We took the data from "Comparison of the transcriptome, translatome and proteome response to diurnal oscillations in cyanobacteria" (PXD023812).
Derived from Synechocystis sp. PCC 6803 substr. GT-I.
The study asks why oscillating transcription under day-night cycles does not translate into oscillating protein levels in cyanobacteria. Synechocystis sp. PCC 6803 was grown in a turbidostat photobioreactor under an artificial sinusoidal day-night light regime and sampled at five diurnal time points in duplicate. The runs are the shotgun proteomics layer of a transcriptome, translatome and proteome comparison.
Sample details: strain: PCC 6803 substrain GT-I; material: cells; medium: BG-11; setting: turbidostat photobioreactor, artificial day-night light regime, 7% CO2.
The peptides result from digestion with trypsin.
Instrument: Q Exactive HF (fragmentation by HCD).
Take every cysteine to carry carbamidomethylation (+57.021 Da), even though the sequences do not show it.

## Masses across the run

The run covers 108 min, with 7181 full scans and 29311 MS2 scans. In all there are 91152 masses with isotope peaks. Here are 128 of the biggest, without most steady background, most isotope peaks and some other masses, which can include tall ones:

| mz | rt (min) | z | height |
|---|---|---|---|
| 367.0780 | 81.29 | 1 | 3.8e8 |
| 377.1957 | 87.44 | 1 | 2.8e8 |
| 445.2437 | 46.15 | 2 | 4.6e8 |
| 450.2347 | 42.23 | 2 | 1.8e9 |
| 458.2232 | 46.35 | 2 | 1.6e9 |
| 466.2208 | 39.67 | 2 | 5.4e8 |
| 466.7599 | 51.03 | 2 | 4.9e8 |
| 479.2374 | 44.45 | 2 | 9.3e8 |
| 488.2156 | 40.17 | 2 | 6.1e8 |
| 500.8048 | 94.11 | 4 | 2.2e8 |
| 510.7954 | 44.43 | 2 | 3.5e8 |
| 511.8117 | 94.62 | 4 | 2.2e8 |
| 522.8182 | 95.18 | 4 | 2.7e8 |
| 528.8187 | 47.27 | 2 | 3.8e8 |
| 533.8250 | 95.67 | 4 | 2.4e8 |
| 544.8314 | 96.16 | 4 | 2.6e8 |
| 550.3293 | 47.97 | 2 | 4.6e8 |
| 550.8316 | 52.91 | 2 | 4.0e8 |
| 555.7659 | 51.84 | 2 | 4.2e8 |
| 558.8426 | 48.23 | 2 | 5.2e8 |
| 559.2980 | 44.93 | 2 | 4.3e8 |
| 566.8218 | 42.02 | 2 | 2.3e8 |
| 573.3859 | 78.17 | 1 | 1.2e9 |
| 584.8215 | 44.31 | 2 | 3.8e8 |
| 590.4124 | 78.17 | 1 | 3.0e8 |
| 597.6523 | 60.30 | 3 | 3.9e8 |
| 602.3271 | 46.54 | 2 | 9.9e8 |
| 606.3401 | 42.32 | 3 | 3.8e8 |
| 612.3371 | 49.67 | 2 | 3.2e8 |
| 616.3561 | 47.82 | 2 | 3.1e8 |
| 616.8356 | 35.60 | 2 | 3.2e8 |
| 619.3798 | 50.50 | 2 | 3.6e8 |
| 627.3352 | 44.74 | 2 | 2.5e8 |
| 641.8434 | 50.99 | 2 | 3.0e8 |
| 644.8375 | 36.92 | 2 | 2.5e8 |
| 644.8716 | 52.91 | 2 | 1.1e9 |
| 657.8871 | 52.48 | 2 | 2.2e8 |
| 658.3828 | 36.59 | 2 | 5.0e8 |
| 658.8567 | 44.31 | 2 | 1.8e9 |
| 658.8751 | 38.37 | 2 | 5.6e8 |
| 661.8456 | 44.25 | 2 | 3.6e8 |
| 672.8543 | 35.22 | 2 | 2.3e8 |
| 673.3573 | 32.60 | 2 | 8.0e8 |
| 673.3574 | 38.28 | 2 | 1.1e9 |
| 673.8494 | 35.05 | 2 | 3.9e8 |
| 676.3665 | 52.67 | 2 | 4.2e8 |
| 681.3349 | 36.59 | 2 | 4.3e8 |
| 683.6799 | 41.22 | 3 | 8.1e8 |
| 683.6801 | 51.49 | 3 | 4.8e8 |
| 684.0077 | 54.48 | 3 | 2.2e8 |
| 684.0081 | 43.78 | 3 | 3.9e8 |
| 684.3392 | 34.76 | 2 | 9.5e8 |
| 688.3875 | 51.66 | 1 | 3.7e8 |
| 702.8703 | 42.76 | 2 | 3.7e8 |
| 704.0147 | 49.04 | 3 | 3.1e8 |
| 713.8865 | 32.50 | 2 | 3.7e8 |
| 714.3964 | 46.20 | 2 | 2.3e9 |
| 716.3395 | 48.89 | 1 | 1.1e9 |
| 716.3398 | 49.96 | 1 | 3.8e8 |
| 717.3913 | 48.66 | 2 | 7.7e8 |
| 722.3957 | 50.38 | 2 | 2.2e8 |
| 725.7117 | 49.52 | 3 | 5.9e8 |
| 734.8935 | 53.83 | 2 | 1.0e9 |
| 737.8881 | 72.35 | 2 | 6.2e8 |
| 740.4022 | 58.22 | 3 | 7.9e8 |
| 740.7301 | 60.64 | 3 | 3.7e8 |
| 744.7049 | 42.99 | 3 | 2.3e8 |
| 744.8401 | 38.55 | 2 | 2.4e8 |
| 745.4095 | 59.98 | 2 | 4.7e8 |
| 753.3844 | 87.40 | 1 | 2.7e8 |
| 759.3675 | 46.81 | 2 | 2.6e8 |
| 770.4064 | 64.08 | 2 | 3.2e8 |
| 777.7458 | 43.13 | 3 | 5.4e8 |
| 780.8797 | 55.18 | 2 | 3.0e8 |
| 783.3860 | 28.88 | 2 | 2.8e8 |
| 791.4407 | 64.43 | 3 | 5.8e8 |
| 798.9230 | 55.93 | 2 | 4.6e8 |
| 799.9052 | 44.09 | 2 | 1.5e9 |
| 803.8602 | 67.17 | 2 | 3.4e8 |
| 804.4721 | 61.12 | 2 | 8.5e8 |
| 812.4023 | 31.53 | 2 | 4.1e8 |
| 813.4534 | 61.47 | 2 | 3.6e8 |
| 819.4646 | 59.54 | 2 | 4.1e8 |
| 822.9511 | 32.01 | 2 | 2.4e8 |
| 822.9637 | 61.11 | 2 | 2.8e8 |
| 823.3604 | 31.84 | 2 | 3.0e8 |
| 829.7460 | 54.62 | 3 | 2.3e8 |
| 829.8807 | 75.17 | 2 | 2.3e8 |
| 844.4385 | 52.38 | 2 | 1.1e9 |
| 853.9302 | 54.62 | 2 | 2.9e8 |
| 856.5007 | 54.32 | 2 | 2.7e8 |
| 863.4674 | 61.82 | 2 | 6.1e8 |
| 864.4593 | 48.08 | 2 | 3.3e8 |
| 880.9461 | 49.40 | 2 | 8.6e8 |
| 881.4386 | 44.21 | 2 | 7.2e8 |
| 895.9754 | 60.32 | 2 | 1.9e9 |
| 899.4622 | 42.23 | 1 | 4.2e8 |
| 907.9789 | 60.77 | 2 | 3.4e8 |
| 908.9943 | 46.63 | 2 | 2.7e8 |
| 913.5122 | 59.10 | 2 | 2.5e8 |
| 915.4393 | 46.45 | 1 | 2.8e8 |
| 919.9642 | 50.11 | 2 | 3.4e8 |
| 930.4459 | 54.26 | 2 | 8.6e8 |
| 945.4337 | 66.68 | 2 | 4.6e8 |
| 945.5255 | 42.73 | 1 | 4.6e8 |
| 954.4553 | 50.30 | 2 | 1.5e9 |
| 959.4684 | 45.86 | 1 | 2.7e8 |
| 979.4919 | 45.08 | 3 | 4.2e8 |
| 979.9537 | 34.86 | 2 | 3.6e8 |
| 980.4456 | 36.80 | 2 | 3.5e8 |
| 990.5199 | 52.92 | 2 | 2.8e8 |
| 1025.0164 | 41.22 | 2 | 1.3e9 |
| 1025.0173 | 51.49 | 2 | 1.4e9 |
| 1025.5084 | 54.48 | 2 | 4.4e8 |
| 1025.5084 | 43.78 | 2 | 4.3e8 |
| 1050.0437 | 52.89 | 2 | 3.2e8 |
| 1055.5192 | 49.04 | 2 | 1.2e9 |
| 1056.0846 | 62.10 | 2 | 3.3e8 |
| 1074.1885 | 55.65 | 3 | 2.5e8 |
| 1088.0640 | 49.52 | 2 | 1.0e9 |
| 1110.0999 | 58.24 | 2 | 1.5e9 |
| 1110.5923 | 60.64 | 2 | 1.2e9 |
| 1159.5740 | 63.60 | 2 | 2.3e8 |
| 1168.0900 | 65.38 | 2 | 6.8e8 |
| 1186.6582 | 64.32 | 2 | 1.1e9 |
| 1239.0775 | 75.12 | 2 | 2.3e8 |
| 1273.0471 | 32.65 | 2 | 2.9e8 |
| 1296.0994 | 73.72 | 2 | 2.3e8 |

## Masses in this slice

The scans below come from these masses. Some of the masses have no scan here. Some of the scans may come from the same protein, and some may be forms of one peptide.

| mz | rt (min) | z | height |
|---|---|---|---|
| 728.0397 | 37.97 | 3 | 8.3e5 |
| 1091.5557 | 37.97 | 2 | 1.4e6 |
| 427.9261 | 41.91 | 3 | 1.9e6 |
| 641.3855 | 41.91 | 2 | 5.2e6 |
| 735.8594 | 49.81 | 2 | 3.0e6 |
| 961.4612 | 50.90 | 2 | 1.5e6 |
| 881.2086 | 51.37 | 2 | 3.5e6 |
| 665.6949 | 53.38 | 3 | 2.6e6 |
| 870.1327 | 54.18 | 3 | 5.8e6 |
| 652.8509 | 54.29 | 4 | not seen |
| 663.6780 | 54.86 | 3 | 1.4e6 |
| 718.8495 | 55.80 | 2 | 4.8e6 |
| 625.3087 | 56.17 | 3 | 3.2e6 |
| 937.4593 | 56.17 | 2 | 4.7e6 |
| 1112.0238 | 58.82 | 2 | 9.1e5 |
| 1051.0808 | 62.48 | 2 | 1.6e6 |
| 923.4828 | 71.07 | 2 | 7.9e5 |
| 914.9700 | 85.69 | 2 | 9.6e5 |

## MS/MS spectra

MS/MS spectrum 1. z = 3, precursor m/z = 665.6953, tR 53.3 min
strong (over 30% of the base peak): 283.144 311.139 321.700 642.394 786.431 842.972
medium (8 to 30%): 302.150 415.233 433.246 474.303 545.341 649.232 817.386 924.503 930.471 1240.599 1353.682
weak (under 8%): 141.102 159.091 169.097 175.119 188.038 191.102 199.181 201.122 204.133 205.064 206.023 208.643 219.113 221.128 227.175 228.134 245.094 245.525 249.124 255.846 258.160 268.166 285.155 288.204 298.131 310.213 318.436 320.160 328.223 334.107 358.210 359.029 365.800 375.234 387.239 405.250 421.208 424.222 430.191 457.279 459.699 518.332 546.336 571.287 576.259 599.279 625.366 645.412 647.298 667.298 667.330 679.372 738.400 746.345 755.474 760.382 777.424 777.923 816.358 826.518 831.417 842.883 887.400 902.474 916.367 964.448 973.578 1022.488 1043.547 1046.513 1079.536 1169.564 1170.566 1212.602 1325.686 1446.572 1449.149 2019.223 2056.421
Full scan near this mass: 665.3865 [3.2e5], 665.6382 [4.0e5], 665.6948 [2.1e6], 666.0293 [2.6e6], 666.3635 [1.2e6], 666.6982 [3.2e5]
Fragment ions: {"y1": 175.12, "y2": 288.20, "y3": 375.23, "y4": 474.30, "y5": 545.34, "y6": 642.39, "y6²⁺": 321.70, "y7": 755.47, "y8": 826.52, "y9": 973.58, "y14²⁺": 786.43, "y15²⁺": 842.97, "y16²⁺": 924.50, "b2": 311.14, "b3": 424.22, "b8": 1022.49, "b9": 1169.56, "b10": 1240.60, "b11": 1353.68, "y3-NH3": 358.21, "y4-NH3": 457.28, "y6-NH3": 625.37, "y8-NH3²⁺": 405.25, "y14-H2O²⁺": 777.42, "y14-NH3²⁺": 777.92, "b16-NH3²⁺": 902.47, "a2": 283.14, "a10": 1212.60, "a11": 1325.69, "internal PA-CO": 141.10, "internal PA": 169.10, "internal SI": 201.12, "internal FA": 219.11, "internal PAV": 268.17, "internal PSREE": 599.28, "internal PSREEF": 746.35, "b9+i": 1170.57}
Candidate: FYLPSREEFALPAVSIR [99%]
Source protein: Slr1043 protein (slr1043, P73007)

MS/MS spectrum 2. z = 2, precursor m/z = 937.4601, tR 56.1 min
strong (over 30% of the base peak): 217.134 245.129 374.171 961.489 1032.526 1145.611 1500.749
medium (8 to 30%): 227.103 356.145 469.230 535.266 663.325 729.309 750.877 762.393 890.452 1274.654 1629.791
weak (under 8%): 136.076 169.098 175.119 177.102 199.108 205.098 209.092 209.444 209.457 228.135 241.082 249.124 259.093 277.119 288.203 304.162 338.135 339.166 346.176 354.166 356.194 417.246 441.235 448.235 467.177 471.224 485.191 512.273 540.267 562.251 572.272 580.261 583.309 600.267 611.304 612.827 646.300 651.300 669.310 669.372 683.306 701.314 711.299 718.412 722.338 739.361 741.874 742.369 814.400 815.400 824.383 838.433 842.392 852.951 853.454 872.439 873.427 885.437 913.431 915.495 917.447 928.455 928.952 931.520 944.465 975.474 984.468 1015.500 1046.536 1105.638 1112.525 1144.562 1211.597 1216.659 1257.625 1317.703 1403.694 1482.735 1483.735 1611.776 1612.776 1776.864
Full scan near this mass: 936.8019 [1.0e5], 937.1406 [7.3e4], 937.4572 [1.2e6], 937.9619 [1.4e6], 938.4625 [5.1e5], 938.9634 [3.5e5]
Fragment ions: {"y1": 175.12, "y2": 288.20, "y3": 448.24, "y4": 535.27, "y5": 663.33, "y6": 762.39, "y7": 890.45, "y8": 961.49, "y9": 1032.53, "y10": 1145.61, "y11": 1274.65, "y12": 1403.69, "y13": 1500.75, "y13²⁺": 750.88, "y14": 1629.79, "y14²⁺": 815.40, "y15": 1776.86, "b2": 245.13, "b3": 374.17, "b4": 471.22, "b5": 600.27, "b6": 729.31, "b7": 842.39, "b8": 913.43, "b9": 984.47, "b10": 1112.53, "b11": 1211.60, "y5-NH3": 646.30, "y7-H2O": 872.44, "y7-NH3": 873.43, "y8-NH3": 944.47, "y9-NH3": 1015.50, "y11-NH3": 1257.63, "y13-H2O": 1482.74, "y13-NH3": 1483.74, "y13-H2O²⁺": 741.87, "y13-NH3²⁺": 742.37, "y14-H2O": 1611.78, "y14-NH3": 1612.78, "b6-H2O": 711.30, "b7-H2O": 824.38, "a2": 217.13, "a3": 346.18, "a5": 572.27, "a6": 701.31, "a7": 814.40, "a8": 885.44, "p-H2O²⁺": 928.46, "p-NH3²⁺": 928.95, "internal EP-CO": 199.11, "internal EP-H2O": 209.09, "internal EP": 227.10, "internal QV": 228.14, "internal EE-H2O": 241.08, "internal FE-CO": 249.12, "internal EE": 259.09, "internal FE": 277.12, "internal EPE-H2O": 338.14, "internal EPE": 356.15, "internal QVQ": 356.19, "internal PEEL": 469.23, "internal EPEE": 485.19, "internal PEELA": 540.27, "internal PEELAA": 611.30}
Candidate: PFEPEELAAQVQSCLR [99%]
Source protein: NarL subfamily (slr1909, P73104)

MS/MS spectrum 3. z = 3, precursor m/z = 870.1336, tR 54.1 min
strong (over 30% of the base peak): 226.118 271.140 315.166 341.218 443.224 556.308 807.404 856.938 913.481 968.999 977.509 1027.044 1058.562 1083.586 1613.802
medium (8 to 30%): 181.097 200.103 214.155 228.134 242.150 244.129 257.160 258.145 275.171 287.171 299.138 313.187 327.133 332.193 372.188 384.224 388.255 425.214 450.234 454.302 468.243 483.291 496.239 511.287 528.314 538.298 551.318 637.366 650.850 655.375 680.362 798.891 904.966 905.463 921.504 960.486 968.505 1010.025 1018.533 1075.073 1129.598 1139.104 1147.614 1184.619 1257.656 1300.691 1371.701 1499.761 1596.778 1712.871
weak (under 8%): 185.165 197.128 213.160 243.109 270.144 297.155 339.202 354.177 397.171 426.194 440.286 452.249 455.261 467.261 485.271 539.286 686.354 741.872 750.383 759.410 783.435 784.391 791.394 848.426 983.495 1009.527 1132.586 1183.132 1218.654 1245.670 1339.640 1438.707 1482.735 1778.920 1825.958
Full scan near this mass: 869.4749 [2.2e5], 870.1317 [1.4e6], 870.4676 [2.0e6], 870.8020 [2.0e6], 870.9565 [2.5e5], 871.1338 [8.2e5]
Fragment ions: {"y2": 275.17, "y3": 388.26, "y4": 551.32, "y5": 680.36, "y7": 921.50, "y8": 1058.56, "y9": 1129.60, "y10": 1257.66, "y11": 1371.70, "y11²⁺": 686.35, "y12": 1499.76, "y12²⁺": 750.38, "y13": 1613.80, "y13²⁺": 807.40, "y14": 1712.87, "y14²⁺": 856.94, "y15": 1825.96, "y15²⁺": 913.48, "y16²⁺": 977.51, "y17²⁺": 1027.04, "y18²⁺": 1083.59, "y19²⁺": 1147.61, "y20²⁺": 1183.13, "y21²⁺": 1218.65, "b3": 244.13, "b4": 315.17, "b5": 443.22, "b6": 556.31, "b7": 655.38, "b8": 783.44, "y2-H2O": 257.16, "y2-NH3": 258.15, "y6-NH3": 791.39, "y7-H2O²⁺": 452.25, "y12-NH3": 1482.74, "y12-NH3²⁺": 741.87, "y13-NH3": 1596.78, "y13-NH3²⁺": 798.89, "y14-NH3²⁺": 848.43, "y15-NH3²⁺": 904.97, "y16-H2O²⁺": 968.51, "y16-NH3²⁺": 969.00, "y17-NH3²⁺": 1018.53, "y18-NH3²⁺": 1075.07, "y19-NH3²⁺": 1139.10, "b3-H2O": 226.12, "b4-H2O": 297.16, "b5-H2O": 425.21, "b5-NH3": 426.19, "b6-H2O": 538.30, "b6-NH3": 539.29, "b7-H2O": 637.37, "a4": 287.17, "a6": 528.31, "internal IV-CO": 185.17, "internal AQ": 200.10, "internal IV": 213.16, "internal QI-CO": 214.16, "internal VQ": 228.13, "internal QI": 242.15, "internal NQ": 243.11, "internal AAQ": 271.14, "internal AQI": 313.19, "internal QIV": 341.22, "internal TAAQ": 372.19, "internal AAQI": 384.22, "internal VQLV": 440.29, "internal IVQL": 454.30, "internal QLVN": 455.26, "y15-NH3²⁺+i": 905.46}
Candidate: ATAAQIVQLVNQNQAHLQEYLQK [99%]
Source protein: Slr0151 protein (slr0151, P74450)

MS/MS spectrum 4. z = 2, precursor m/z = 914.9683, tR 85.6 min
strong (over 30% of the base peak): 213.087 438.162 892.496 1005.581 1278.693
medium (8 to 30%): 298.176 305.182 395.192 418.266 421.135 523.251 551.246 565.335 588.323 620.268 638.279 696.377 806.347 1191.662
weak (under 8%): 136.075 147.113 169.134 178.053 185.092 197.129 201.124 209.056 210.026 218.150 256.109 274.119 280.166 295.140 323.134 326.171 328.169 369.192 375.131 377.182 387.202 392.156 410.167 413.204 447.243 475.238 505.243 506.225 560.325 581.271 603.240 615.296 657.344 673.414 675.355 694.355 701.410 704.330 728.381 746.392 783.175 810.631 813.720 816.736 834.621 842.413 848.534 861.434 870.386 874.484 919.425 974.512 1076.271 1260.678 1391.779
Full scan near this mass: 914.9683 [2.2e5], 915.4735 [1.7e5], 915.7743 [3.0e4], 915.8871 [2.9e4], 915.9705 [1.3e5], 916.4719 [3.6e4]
Fragment ions: {"y1": 147.11, "y2": 218.15, "y3": 305.18, "y4": 418.27, "y5": 565.34, "y6": 696.38, "y8": 892.50, "y9": 1005.58, "y10": 1191.66, "y11": 1278.69, "y12": 1391.78, "b3": 323.13, "b4": 438.16, "b5": 551.25, "b6": 638.28, "y2-NH3": 201.12, "y8-H2O": 874.48, "y11-H2O": 1260.68, "b2-NH3": 209.06, "b4-NH3": 421.14, "b6-H2O": 620.27, "b7-H2O": 806.35, "b8-H2O": 919.43, "a3": 295.14, "a4": 410.17, "a5": 523.25, "internal PV-CO": 169.13, "internal PD-CO": 185.09, "internal PV": 197.13, "internal PD": 213.09, "internal SW-H2O": 256.11, "internal SW": 274.12, "internal PDI": 326.17, "internal PVM": 328.17, "internal ISW-H2O": 369.19, "internal ISW": 387.20, "internal PDIS": 413.20, "internal PVMF": 475.24, "internal PVMFL": 588.32, "internal PVMFLS": 675.36}
Candidate: (pyro)-QNPDISWIPVMFLSAK [99%]
Source protein: NarL subfamily (slr1909, P73104)

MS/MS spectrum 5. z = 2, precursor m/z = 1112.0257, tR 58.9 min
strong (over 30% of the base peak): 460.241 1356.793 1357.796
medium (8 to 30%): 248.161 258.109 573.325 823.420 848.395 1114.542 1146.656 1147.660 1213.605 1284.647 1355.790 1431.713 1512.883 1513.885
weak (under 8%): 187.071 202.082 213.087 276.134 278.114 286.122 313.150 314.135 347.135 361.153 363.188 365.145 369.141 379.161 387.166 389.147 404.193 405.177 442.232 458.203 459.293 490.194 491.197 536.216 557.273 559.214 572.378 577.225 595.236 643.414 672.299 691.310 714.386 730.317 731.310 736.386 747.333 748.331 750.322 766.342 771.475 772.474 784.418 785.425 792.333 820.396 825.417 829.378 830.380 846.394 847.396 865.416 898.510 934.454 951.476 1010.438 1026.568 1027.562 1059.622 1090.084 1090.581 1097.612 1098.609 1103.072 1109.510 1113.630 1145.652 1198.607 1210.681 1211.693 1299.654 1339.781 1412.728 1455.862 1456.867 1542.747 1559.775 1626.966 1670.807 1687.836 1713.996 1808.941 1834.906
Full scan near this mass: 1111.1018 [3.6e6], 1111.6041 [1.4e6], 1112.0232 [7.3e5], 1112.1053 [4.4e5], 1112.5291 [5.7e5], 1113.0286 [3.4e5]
Fragment ions: {"y2": 248.16, "y3": 363.19, "y4": 460.24, "y5": 573.33, "y6": 736.39, "y7": 823.42, "y8": 951.48, "y9": 1114.54, "y10": 1213.61, "y11": 1284.65, "y12": 1431.71, "y13": 1559.78, "y14": 1687.84, "y15": 1834.91, "b2": 187.07, "b3": 258.11, "b4": 389.15, "b5": 536.22, "b7": 792.33, "b9": 1010.44, "b10": 1109.51, "y4-H2O": 442.23, "y8-NH3": 934.45, "y13-NH3": 1542.75, "y14-NH3": 1670.81, "a4": 361.15, "internal PDT": 314.14, "internal YQS": 379.16, "internal FQQ": 404.19}
Candidate: GEAMFQQFAVYQSYLPDTK [99%]
Source protein: Glycogen synthase 1 (glgA1, P74521)

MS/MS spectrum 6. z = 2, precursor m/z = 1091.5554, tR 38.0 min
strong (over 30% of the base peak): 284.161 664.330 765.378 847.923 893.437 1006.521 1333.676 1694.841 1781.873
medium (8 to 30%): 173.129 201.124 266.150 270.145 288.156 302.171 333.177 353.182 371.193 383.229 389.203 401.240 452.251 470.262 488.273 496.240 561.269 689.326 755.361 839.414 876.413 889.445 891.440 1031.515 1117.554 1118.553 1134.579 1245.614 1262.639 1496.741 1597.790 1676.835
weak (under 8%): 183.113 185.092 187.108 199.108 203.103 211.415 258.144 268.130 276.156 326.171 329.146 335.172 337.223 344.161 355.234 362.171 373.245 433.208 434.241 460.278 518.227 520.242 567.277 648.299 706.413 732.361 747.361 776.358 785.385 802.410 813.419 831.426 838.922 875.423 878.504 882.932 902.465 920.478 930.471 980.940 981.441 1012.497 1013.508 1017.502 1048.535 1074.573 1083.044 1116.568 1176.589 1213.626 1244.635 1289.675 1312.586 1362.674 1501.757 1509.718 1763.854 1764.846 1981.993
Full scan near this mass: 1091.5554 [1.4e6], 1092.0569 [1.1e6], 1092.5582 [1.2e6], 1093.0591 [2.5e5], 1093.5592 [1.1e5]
Fragment ions: {"y2": 276.16, "y3": 333.18, "y4": 496.24, "y5": 567.28, "y6": 664.33, "y7": 765.38, "y8": 893.44, "y9": 1006.52, "y10": 1134.58, "y11": 1262.64, "y12": 1333.68, "y13": 1496.74, "y14": 1597.79, "y15": 1694.84, "y15²⁺": 847.92, "y16": 1781.87, "y16²⁺": 891.44, "y18": 1981.99, "b2": 201.12, "b3": 302.17, "b4": 401.24, "b5": 488.27, "b9": 920.48, "b10": 1048.54, "b11": 1176.59, "b12": 1289.68, "y2-H2O": 258.14, "y7-H2O": 747.36, "y8-H2O": 875.42, "y8-NH3": 876.41, "y10-H2O": 1116.57, "y10-NH3": 1117.55, "y11-H2O": 1244.64, "y11-NH3": 1245.61, "y15-H2O": 1676.84, "y15-H2O²⁺": 838.92, "y15-NH3²⁺": 839.41, "y16-H2O": 1763.85, "y16-NH3": 1764.85, "y16-NH3²⁺": 882.93, "b2-H2O": 183.11, "b3-H2O": 284.16, "b4-H2O": 383.23, "b5-H2O": 470.26, "b8-H2O": 831.43, "b9-H2O": 902.47, "b10-NH3": 1031.52, "b14-NH3": 1501.76, "a2": 173.13, "a4": 373.25, "a5": 460.28, "p-NH3²⁺": 1083.04, "internal SP": 185.09, "internal VS": 187.11, "internal PT": 199.11, "internal TT": 203.10, "internal TPA": 270.15, "internal TVS": 288.16, "internal PTY-H2O": 344.16, "internal PTY": 362.17, "internal TTVS": 389.20, "internal PTYA": 433.21, "internal PAYGE": 518.23, "internal PTYAQ": 561.27, "internal PTYAQQ": 689.33, "y10-NH3+i": 1118.55}
Candidate: VTTVSPTYAQQIQTPAYGEK [99%]
Source protein: Glycogen synthase 1 (glgA1, P74521)

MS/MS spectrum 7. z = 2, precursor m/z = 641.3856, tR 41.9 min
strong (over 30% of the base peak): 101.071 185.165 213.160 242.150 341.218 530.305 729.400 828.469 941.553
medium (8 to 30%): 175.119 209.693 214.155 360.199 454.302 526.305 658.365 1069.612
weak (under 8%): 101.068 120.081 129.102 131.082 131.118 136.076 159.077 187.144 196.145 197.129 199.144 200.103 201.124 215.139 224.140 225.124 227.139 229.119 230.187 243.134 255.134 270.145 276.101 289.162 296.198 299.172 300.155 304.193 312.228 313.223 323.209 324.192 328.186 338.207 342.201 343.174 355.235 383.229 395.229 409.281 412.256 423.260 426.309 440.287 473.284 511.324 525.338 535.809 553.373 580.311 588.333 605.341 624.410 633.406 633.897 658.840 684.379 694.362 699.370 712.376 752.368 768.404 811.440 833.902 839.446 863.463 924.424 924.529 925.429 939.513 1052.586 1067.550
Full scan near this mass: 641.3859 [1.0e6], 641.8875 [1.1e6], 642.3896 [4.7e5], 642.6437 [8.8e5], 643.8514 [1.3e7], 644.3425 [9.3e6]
Fragment ions: {"y1": 175.12, "y2": 289.16, "y3": 360.20, "y4": 473.28, "y5": 530.31, "y6": 658.37, "y7": 729.40, "y8": 828.47, "y9": 941.55, "y10": 1069.61, "b2": 213.16, "b3": 341.22, "b4": 454.30, "b5": 553.37, "b6": 624.41, "y3-NH3": 343.17, "y7-NH3": 712.38, "y8-NH3": 811.44, "y9-NH3": 924.53, "y10-NH3": 1052.59, "b3-H2O": 323.21, "b3-NH3": 324.19, "a2": 185.17, "a3": 313.22, "a4": 426.31, "internal AQ": 200.10, "internal IQ-CO": 214.16, "internal IQ": 242.15, "internal VAQ": 299.17, "internal IQL": 355.24, "internal QLVA": 412.26, "immonium Q": 101.07}
Candidate: VIQLVAQGLANR [99%]
Source protein: NarL subfamily (slr1909, P73104)
Probably mixed in: IVEVAYPYVAR/2 at m/z 640.36, with b3 342.20, y5 605.34, y6 768.40, y7 839.45, y9 1067.55

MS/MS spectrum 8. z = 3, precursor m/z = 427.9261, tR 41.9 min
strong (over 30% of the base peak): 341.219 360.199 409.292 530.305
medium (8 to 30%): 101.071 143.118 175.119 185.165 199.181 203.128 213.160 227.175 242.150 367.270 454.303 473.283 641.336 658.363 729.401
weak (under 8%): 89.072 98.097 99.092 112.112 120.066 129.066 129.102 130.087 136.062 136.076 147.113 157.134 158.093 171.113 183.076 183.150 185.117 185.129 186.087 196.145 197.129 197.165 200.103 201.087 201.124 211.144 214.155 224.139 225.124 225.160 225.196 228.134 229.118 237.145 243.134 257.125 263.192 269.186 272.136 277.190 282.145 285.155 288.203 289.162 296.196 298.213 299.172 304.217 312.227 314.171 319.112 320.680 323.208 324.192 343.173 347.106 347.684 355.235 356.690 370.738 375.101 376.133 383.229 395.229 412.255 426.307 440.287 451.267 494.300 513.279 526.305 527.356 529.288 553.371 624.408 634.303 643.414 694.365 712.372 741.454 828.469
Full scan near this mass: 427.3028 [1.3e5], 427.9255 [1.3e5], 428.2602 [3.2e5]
Same neutral mass as scan 7, at another charge and at about the same time. The peaks in common include scan 7's y1, y2, y3, y4, y5, y6, y7 and y8.
Fragment ions: {"y1": 175.12, "y2": 289.16, "y3": 360.20, "y4": 473.28, "y4²⁺": 237.15, "y5": 530.31, "y6": 658.36, "y7": 729.40, "y8": 828.47, "b2": 213.16, "b3": 341.22, "b4": 454.30, "b5": 553.37, "b6": 624.41, "y1-NH3": 158.09, "y2-NH3": 272.14, "y3-NH3": 343.17, "y5-NH3": 513.28, "y6-NH3": 641.34, "y7-NH3": 712.37, "y7-NH3²⁺": 356.69, "b3-H2O": 323.21, "b3-NH3": 324.19, "a2": 185.17, "a4": 426.31, "internal VA-CO": 143.12, "internal LA-CO": 157.13, "internal VA": 171.11, "internal LA": 185.13, "internal QG": 186.09, "internal AQ": 200.10, "internal IQ-CO": 214.16, "internal IQ": 242.15, "internal AQG": 257.13, "internal VAQ": 299.17, "internal IQL": 355.24, "internal QLVA": 412.26, "immonium Q": 101.07}
Candidate: VIQLVAQGLANR [99%]
Source protein: NarL subfamily (slr1909, P73104)

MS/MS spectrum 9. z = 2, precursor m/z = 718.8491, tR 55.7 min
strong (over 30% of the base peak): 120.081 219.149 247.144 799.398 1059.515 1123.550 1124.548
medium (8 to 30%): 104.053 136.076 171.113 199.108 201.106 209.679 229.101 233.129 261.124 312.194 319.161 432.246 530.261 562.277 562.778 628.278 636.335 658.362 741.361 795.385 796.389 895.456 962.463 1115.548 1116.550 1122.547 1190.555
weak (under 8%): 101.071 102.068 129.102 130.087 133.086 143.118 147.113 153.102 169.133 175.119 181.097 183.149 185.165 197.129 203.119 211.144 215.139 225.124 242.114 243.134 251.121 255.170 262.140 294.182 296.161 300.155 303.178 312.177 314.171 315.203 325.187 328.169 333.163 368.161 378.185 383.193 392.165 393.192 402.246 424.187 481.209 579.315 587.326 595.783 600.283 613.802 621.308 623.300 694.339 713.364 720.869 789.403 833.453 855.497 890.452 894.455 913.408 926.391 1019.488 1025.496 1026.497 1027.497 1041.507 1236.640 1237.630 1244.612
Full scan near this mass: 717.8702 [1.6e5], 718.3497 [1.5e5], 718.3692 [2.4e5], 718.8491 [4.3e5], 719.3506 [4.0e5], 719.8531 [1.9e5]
Fragment ions: {"y1": 147.11, "y2": 262.14, "y3": 319.16, "y4": 432.25, "y5": 579.32, "y6": 636.34, "y7": 799.40, "y8": 962.46, "y9": 1059.52, "y9²⁺": 530.26, "y10": 1190.56, "y10²⁺": 595.78, "b2": 247.14, "b3": 378.19, "y1-H2O": 129.10, "y1-NH3": 130.09, "y9-H2O": 1041.51, "a2": 219.15, "internal IG-CO": 143.12, "internal IG": 171.11, "internal MP-CO": 201.11, "internal MP": 229.10, "internal PY-CO": 233.13, "internal PY": 261.12, "internal YGF": 368.16, "internal MPY": 392.17, "internal PYY": 424.19, "internal PYYG": 481.21, "internal PYYGF": 628.28, "internal PYYGFI": 741.36, "immonium M": 104.05, "immonium F": 120.08, "immonium Y": 136.08}
Candidate: VFMPYYGFIGDK [99%]
Source protein: Glycogen synthase 1 (glgA1, P74521)

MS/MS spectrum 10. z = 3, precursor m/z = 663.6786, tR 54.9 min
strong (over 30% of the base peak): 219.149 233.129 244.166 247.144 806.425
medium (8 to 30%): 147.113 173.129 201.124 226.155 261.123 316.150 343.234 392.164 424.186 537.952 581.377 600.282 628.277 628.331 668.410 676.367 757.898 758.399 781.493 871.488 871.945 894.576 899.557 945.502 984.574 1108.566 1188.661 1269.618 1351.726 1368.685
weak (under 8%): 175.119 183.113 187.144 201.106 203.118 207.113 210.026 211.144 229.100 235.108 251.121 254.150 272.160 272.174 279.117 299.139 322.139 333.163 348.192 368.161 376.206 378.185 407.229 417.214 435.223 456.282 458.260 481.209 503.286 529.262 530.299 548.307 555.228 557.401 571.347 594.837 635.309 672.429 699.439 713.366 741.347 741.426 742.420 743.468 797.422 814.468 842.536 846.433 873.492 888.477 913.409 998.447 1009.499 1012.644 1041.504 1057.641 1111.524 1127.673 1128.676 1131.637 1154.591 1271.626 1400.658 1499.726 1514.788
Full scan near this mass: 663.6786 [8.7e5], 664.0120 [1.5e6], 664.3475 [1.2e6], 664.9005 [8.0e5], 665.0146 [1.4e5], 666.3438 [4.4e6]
Against scan 9, this peptide measures about 552.33 Da heavier. Shared peaks include scan 9's b2, b3 and y1. Moved by the same mass: that scan's y2 to 814.47 (y7 here), y3 to 871.49 (y8 here), y4 to 984.57 (y9 here), y5 to 1131.64 (y10 here), y6 to 1188.66 (y11 here).
Fragment ions: {"y1": 147.11, "y2": 244.17, "y3": 343.23, "y4": 458.26, "y5": 571.35, "y6": 699.44, "y7": 814.47, "y8": 871.49, "y9": 984.57, "y10": 1131.64, "y11": 1188.66, "y11²⁺": 594.84, "y12": 1351.73, "y12²⁺": 676.37, "y13": 1514.79, "y13²⁺": 757.90, "y14²⁺": 806.43, "y14³⁺": 537.95, "y15²⁺": 871.95, "b2": 247.14, "b3": 378.19, "y2-H2O": 226.16, "y14-H2O²⁺": 797.42, "a2": 219.15, "internal MP-CO": 201.11, "internal MP": 229.10, "internal PY-CO": 233.13, "internal FM-CO": 251.12, "internal PY": 261.12, "internal FM": 279.12, "internal YGF": 368.16, "internal MPY": 392.16, "internal PYY": 424.19, "internal KIDV": 456.28, "internal PYYG": 481.21, "internal MPYY": 555.23, "internal PYYGF": 628.28, "y13²⁺+i": 758.40}
Candidate: VFMPYYGFIGDKIDVPK [99%]
Source protein: Glycogen synthase 1 (glgA1, P74521)

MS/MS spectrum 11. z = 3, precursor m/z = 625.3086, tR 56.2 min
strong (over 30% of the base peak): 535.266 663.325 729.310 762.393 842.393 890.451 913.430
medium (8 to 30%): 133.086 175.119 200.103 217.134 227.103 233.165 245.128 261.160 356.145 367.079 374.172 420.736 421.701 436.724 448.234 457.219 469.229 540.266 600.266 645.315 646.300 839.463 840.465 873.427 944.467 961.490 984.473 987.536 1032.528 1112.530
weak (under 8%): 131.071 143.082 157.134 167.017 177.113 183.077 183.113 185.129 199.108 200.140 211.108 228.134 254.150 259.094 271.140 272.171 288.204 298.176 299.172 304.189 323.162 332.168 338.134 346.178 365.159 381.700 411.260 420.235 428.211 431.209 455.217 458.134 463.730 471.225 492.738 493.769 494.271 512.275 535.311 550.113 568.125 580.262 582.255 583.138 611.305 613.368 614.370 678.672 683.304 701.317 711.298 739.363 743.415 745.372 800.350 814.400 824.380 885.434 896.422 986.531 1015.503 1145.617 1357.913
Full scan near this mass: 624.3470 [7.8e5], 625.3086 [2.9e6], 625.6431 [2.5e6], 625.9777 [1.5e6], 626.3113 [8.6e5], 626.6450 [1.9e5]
Same neutral mass as scan 2, at another charge and at about the same time. The peaks in common include that scan's y3, y4, y5, y6, y7, y8, y9 and y10.
Fragment ions: {"y1": 175.12, "y2": 288.20, "y3": 448.23, "y4": 535.27, "y5": 663.33, "y5²⁺": 332.17, "y6": 762.39, "y6²⁺": 381.70, "y7": 890.45, "y8": 961.49, "y9": 1032.53, "y10": 1145.62, "b2": 245.13, "b3": 374.17, "b4": 471.23, "b5": 600.27, "b6": 729.31, "b7": 842.39, "b8": 913.43, "b9": 984.47, "b10": 1112.53, "y3-NH3": 431.21, "y5-H2O": 645.32, "y5-NH3": 646.30, "y5-H2O²⁺": 323.16, "y6-NH3": 745.37, "y7-NH3": 873.43, "y7-H2O²⁺": 436.72, "y8-NH3": 944.47, "y9-NH3": 1015.50, "b5-H2O": 582.26, "b6-H2O": 711.30, "b7-H2O": 824.38, "a2": 217.13, "a3": 346.18, "a6": 701.32, "a7": 814.40, "a8": 885.43, "internal AA": 143.08, "internal LA-CO": 157.13, "internal LA": 185.13, "internal EP-CO": 199.11, "internal AQ": 200.10, "internal QV-CO": 200.14, "internal EP": 227.10, "internal QV": 228.13, "internal EE": 259.09, "internal AAQ": 271.14, "internal AQV": 299.17, "internal EPE-H2O": 338.13, "internal EPE": 356.15, "internal PEEL": 469.23, "internal PEELA": 540.27, "internal PEELAA": 611.31}
Candidate: PFEPEELAAQVQSCLR [99%]
Source protein: NarL subfamily (slr1909, P73104)

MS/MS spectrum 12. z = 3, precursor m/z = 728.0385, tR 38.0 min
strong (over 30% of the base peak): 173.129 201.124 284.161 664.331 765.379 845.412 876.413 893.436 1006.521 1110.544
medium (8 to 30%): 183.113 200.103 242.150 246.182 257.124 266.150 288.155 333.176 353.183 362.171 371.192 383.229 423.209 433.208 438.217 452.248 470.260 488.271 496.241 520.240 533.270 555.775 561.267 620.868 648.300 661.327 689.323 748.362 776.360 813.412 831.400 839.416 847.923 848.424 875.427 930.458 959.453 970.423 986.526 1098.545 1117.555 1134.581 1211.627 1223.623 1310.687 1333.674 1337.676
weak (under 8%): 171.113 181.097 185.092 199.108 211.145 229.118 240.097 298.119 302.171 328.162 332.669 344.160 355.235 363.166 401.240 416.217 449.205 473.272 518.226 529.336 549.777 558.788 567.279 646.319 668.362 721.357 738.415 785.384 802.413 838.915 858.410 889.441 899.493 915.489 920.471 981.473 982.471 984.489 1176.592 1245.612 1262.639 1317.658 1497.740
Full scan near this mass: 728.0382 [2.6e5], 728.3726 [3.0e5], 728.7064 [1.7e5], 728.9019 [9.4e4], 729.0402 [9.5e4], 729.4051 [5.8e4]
Same neutral mass as scan 6, in a different charge state and at about the same time. The peaks in common include scan 6's y6, y7, y8, y9, y10, y11, y12 and y15²⁺.
Fragment ions: {"y3": 333.18, "y4": 496.24, "y5": 567.28, "y6": 664.33, "y6²⁺": 332.67, "y7": 765.38, "y8": 893.44, "y9": 1006.52, "y10": 1134.58, "y11": 1262.64, "y12": 1333.67, "y15²⁺": 847.92, "b2": 201.12, "b3": 302.17, "b4": 401.24, "b5": 488.27, "b9": 920.47, "b11": 1176.59, "y6-H2O": 646.32, "y8-H2O": 875.43, "y8-NH3": 876.41, "y8-H2O²⁺": 438.22, "y10-NH3": 1117.56, "y10-H2O²⁺": 558.79, "y11-NH3": 1245.61, "y15-H2O²⁺": 838.92, "y15-NH3²⁺": 839.42, "b2-H2O": 183.11, "b3-H2O": 284.16, "b4-H2O": 383.23, "b5-H2O": 470.26, "b7-H2O": 668.36, "a2": 173.13, "internal PT-CO": 171.11, "internal PT-H2O": 181.10, "internal SP": 185.09, "internal PT": 199.11, "internal AQ": 200.10, "internal QI": 242.15, "internal QQ": 257.12, "internal TVS": 288.16, "internal AQQ": 328.16, "internal PTY-H2O": 344.16, "internal PTY": 362.17, "internal YAQ": 363.17, "internal PTYA": 433.21, "internal SPTY": 449.21, "internal PAYGE": 518.23, "internal PTYAQ": 561.27, "internal PTYAQQ": 689.32, "y15²⁺+i": 848.42}
Candidate: VTTVSPTYAQQIQTPAYGEK [99%]
Source protein: Glycogen synthase 1 (glgA1, P74521)

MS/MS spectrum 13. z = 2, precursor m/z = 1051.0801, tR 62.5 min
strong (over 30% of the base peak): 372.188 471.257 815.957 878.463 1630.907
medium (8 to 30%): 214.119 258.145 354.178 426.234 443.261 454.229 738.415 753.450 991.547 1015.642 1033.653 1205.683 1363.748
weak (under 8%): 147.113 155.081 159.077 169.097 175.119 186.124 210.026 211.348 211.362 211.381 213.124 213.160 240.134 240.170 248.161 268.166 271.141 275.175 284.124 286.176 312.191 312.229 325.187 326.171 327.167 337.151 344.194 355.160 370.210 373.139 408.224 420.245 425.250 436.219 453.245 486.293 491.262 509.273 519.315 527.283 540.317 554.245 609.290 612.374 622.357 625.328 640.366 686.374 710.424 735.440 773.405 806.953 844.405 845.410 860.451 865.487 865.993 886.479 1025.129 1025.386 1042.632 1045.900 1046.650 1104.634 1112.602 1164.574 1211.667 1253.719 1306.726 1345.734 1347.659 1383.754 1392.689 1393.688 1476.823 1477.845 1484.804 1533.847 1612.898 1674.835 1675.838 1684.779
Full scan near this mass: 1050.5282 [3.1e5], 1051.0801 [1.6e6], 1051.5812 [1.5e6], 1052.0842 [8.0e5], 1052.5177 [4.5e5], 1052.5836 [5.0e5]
Fragment ions: {"y1": 147.11, "y2": 248.16, "y4": 420.25, "y5": 519.32, "y8": 878.46, "y9": 991.55, "y10": 1104.63, "y11": 1205.68, "y12": 1306.73, "y13": 1363.75, "y14": 1476.82, "y15": 1533.85, "y16": 1630.91, "y16²⁺": 815.96, "y17²⁺": 865.49, "b2": 159.08, "b3": 258.15, "b4": 372.19, "b5": 471.26, "b7": 625.33, "b8": 738.42, "y8-H2O": 860.45, "y13-H2O": 1345.73, "y16-H2O": 1612.90, "y16-H2O²⁺": 806.95, "b3-H2O": 240.13, "b4-H2O": 354.18, "b4-NH3": 355.16, "b5-H2O": 453.25, "b5-NH3": 454.23, "a4": 344.19, "a5": 443.26, "a8": 710.42, "internal PG": 155.08, "internal VN-CO": 186.12, "internal VN": 214.12, "internal PGI": 268.17, "internal GVN": 271.14, "internal PGIG": 325.19, "internal GVNV": 370.21, "internal PGIGT": 426.23, "internal PGIGTT": 527.28, "y17²⁺+i": 865.99}
Candidate: TGVNVPGIGTTIIPFDVTATK [99%]
Source protein: Slr2018 protein (slr2018, P73238)

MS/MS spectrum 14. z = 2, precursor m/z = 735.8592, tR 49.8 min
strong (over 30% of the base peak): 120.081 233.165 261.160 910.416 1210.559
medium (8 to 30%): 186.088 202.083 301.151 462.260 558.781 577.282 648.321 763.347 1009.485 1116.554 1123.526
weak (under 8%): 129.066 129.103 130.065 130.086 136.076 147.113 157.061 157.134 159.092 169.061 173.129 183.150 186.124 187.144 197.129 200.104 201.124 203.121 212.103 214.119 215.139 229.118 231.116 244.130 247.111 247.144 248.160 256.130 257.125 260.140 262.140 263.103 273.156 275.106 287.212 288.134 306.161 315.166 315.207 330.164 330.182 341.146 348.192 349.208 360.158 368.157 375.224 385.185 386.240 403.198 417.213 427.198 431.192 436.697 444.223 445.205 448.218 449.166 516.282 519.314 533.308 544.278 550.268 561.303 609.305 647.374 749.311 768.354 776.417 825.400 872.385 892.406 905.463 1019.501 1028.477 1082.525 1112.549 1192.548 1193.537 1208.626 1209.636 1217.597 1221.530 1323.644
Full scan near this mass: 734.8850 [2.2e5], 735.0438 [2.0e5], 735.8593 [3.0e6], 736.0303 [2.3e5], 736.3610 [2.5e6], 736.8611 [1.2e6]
Fragment ions: {"y1": 147.11, "y2": 262.14, "y3": 375.22, "y4": 462.26, "y5": 577.28, "y6": 648.32, "y7": 763.35, "y8": 910.42, "y9": 1009.49, "y10": 1123.53, "y11": 1210.56, "y12": 1323.64, "b2": 261.16, "b3": 348.19, "b5": 561.30, "y1-H2O": 129.10, "y1-NH3": 130.09, "y2-H2O": 244.13, "y8-H2O": 892.41, "y11-NH3": 1193.54, "b3-H2O": 330.18, "b4-H2O": 444.22, "b4-NH3": 445.21, "b5-NH3": 544.28, "b11-NH3": 1192.55, "a2": 233.17, "a5": 533.31, "internal IS-CO": 173.13, "internal NV-CO": 186.12, "internal IS": 201.12, "internal SN": 202.08, "internal NV": 214.12, "internal LD": 229.12, "internal VF": 247.14, "internal FD": 263.10, "internal SNV": 301.15, "internal ISN": 315.17, "internal SNVF": 448.22, "internal FDAD": 449.17, "immonium F": 120.08}
Candidate: FISNVFDADSLDK [99%]
Source protein: Glycogen synthase 1 (glgA1, P74521)

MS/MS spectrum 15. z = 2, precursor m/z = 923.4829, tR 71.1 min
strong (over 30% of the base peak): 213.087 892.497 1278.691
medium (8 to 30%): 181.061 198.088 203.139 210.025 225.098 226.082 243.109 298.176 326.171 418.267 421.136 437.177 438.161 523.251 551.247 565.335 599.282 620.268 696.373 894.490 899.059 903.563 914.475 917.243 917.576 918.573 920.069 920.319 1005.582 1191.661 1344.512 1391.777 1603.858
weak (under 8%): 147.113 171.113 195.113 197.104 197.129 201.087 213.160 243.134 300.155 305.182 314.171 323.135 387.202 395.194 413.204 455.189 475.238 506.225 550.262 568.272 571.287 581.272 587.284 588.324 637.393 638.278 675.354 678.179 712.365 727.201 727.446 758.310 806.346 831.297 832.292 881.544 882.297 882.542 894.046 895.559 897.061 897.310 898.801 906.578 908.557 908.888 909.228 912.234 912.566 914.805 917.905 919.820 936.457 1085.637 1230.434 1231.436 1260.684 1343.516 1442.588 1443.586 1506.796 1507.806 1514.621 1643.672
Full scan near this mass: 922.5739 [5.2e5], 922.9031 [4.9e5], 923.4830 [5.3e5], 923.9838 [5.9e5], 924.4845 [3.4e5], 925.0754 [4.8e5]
Against scan 4, this peptide measures about 17.03 Da heavier. Recurring here: scan 4's y4, y5, y6, y8, y9, y10, y11 and y12. Shifted by that mass: scan 4's b4 to 455.19, b5 to 568.27.
Fragment ions: {"y1": 147.11, "y3": 305.18, "y4": 418.27, "y5": 565.34, "y6": 696.37, "y8": 892.50, "y9": 1005.58, "y10": 1191.66, "y11": 1278.69, "y12": 1391.78, "y13": 1506.80, "y14": 1603.86, "b2": 243.11, "b4": 455.19, "b5": 568.27, "y11-H2O": 1260.68, "b2-H2O": 225.10, "b2-NH3": 226.08, "b3-NH3": 323.14, "b4-H2O": 437.18, "b4-NH3": 438.16, "b5-H2O": 550.26, "b5-NH3": 551.25, "b6-NH3": 638.28, "b8-H2O": 936.46, "p-H2O²⁺": 914.48, "internal PV": 197.13, "internal PD": 213.09, "internal PDI": 326.17, "internal ISW": 387.20, "internal PDIS": 413.20, "internal PVMF": 475.24, "internal PVMFL": 588.32, "internal PDISW": 599.28, "internal PVMFLS": 675.35, "internal PDISWI": 712.37, "y13+i": 1507.81}
Candidate: QNPDISWIPVMFLSAK [99%]
Source protein: NarL subfamily (slr1909, P73104)

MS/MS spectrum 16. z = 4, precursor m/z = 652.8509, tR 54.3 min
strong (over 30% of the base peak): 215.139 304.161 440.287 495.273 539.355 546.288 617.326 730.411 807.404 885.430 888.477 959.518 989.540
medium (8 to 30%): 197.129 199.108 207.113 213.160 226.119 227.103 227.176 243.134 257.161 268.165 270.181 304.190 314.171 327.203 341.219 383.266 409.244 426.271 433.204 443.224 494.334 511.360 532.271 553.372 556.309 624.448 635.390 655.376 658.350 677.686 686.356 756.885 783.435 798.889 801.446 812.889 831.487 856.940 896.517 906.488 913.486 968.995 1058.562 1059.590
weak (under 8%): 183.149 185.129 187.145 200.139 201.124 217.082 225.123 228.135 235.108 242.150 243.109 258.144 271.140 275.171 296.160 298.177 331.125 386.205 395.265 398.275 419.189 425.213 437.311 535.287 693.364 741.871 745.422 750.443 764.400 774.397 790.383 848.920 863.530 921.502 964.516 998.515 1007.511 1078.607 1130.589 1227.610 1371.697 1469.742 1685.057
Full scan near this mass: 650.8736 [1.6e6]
Same neutral mass as scan 3, at another charge and at about the same time. Shared peaks include that scan's y2, y7, y8, y11, y11²⁺, y13²⁺, y14²⁺ and y15²⁺.
Fragment ions: {"y2": 275.17, "y7": 921.50, "y8": 1058.56, "y11": 1371.70, "y11²⁺": 686.36, "y13²⁺": 807.40, "y14²⁺": 856.94, "y15²⁺": 913.49, "b5": 443.22, "b6": 556.31, "b7": 655.38, "b8": 783.44, "b9": 896.52, "y2-H2O": 257.16, "y2-NH3": 258.14, "y12-NH3²⁺": 741.87, "y13-NH3²⁺": 798.89, "y16-NH3²⁺": 969.00, "b3-H2O": 226.12, "b5-H2O": 425.21}
Candidate: ATAAQIVQLVNQNQAHLQEYLQK [90%]
Source protein: Slr0151 protein (slr0151, P74450)

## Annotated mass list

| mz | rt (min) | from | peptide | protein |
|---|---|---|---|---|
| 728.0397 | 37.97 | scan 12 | VTTVSPTYAQQIQTPAYGEK | glgA1 |
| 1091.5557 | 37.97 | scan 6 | VTTVSPTYAQQIQTPAYGEK | glgA1 |
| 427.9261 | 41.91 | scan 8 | VIQLVAQGLANR | NarL subfamily (P73104) |
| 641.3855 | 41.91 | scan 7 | VIQLVAQGLANR | NarL subfamily (P73104) |
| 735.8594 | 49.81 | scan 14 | FISNVFDADSLDK | glgA1 |
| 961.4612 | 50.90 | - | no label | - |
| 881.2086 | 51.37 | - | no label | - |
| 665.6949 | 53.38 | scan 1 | FYLPSREEFALPAVSIR | Slr1043 protein (P73007) |
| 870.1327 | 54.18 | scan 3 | ATAAQIVQLVNQNQAHLQEYLQK | Slr0151 protein (P74450) |
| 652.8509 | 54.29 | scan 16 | ATAAQIVQLVNQNQAHLQEYLQK | Slr0151 protein (P74450) |
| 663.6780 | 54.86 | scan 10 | VFMPYYGFIGDKIDVPK | glgA1 |
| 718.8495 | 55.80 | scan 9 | VFMPYYGFIGDK | glgA1 |
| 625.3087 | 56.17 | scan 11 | PFEPEELAAQVQSCLR | NarL subfamily (P73104) |
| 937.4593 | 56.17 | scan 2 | PFEPEELAAQVQSCLR | NarL subfamily (P73104) |
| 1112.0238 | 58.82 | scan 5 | GEAMFQQFAVYQSYLPDTK | glgA1 |
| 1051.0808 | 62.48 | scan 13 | TGVNVPGIGTTIIPFDVTATK | Slr2018 protein (P73238) |
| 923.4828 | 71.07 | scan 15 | QNPDISWIPVMFLSAK | NarL subfamily (P73104) |
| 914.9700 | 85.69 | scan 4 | (pyro)-QNPDISWIPVMFLSAK | NarL subfamily (P73104) |

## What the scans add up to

- Scans 2, 4, 7, 8, 11 and 15: 3 peptides of NarL subfamily (slr1909, P73104). These scans cover residues 75-90, 111-126 and 160-171 of its 213 residues.
- Scans 5, 6, 9, 10, 12 and 14: 5 peptides of Glycogen synthase 1 (glgA1, P74521). These scans cover residues 39-55, 61-79, 190-209 and 240-252 of its 477 residues.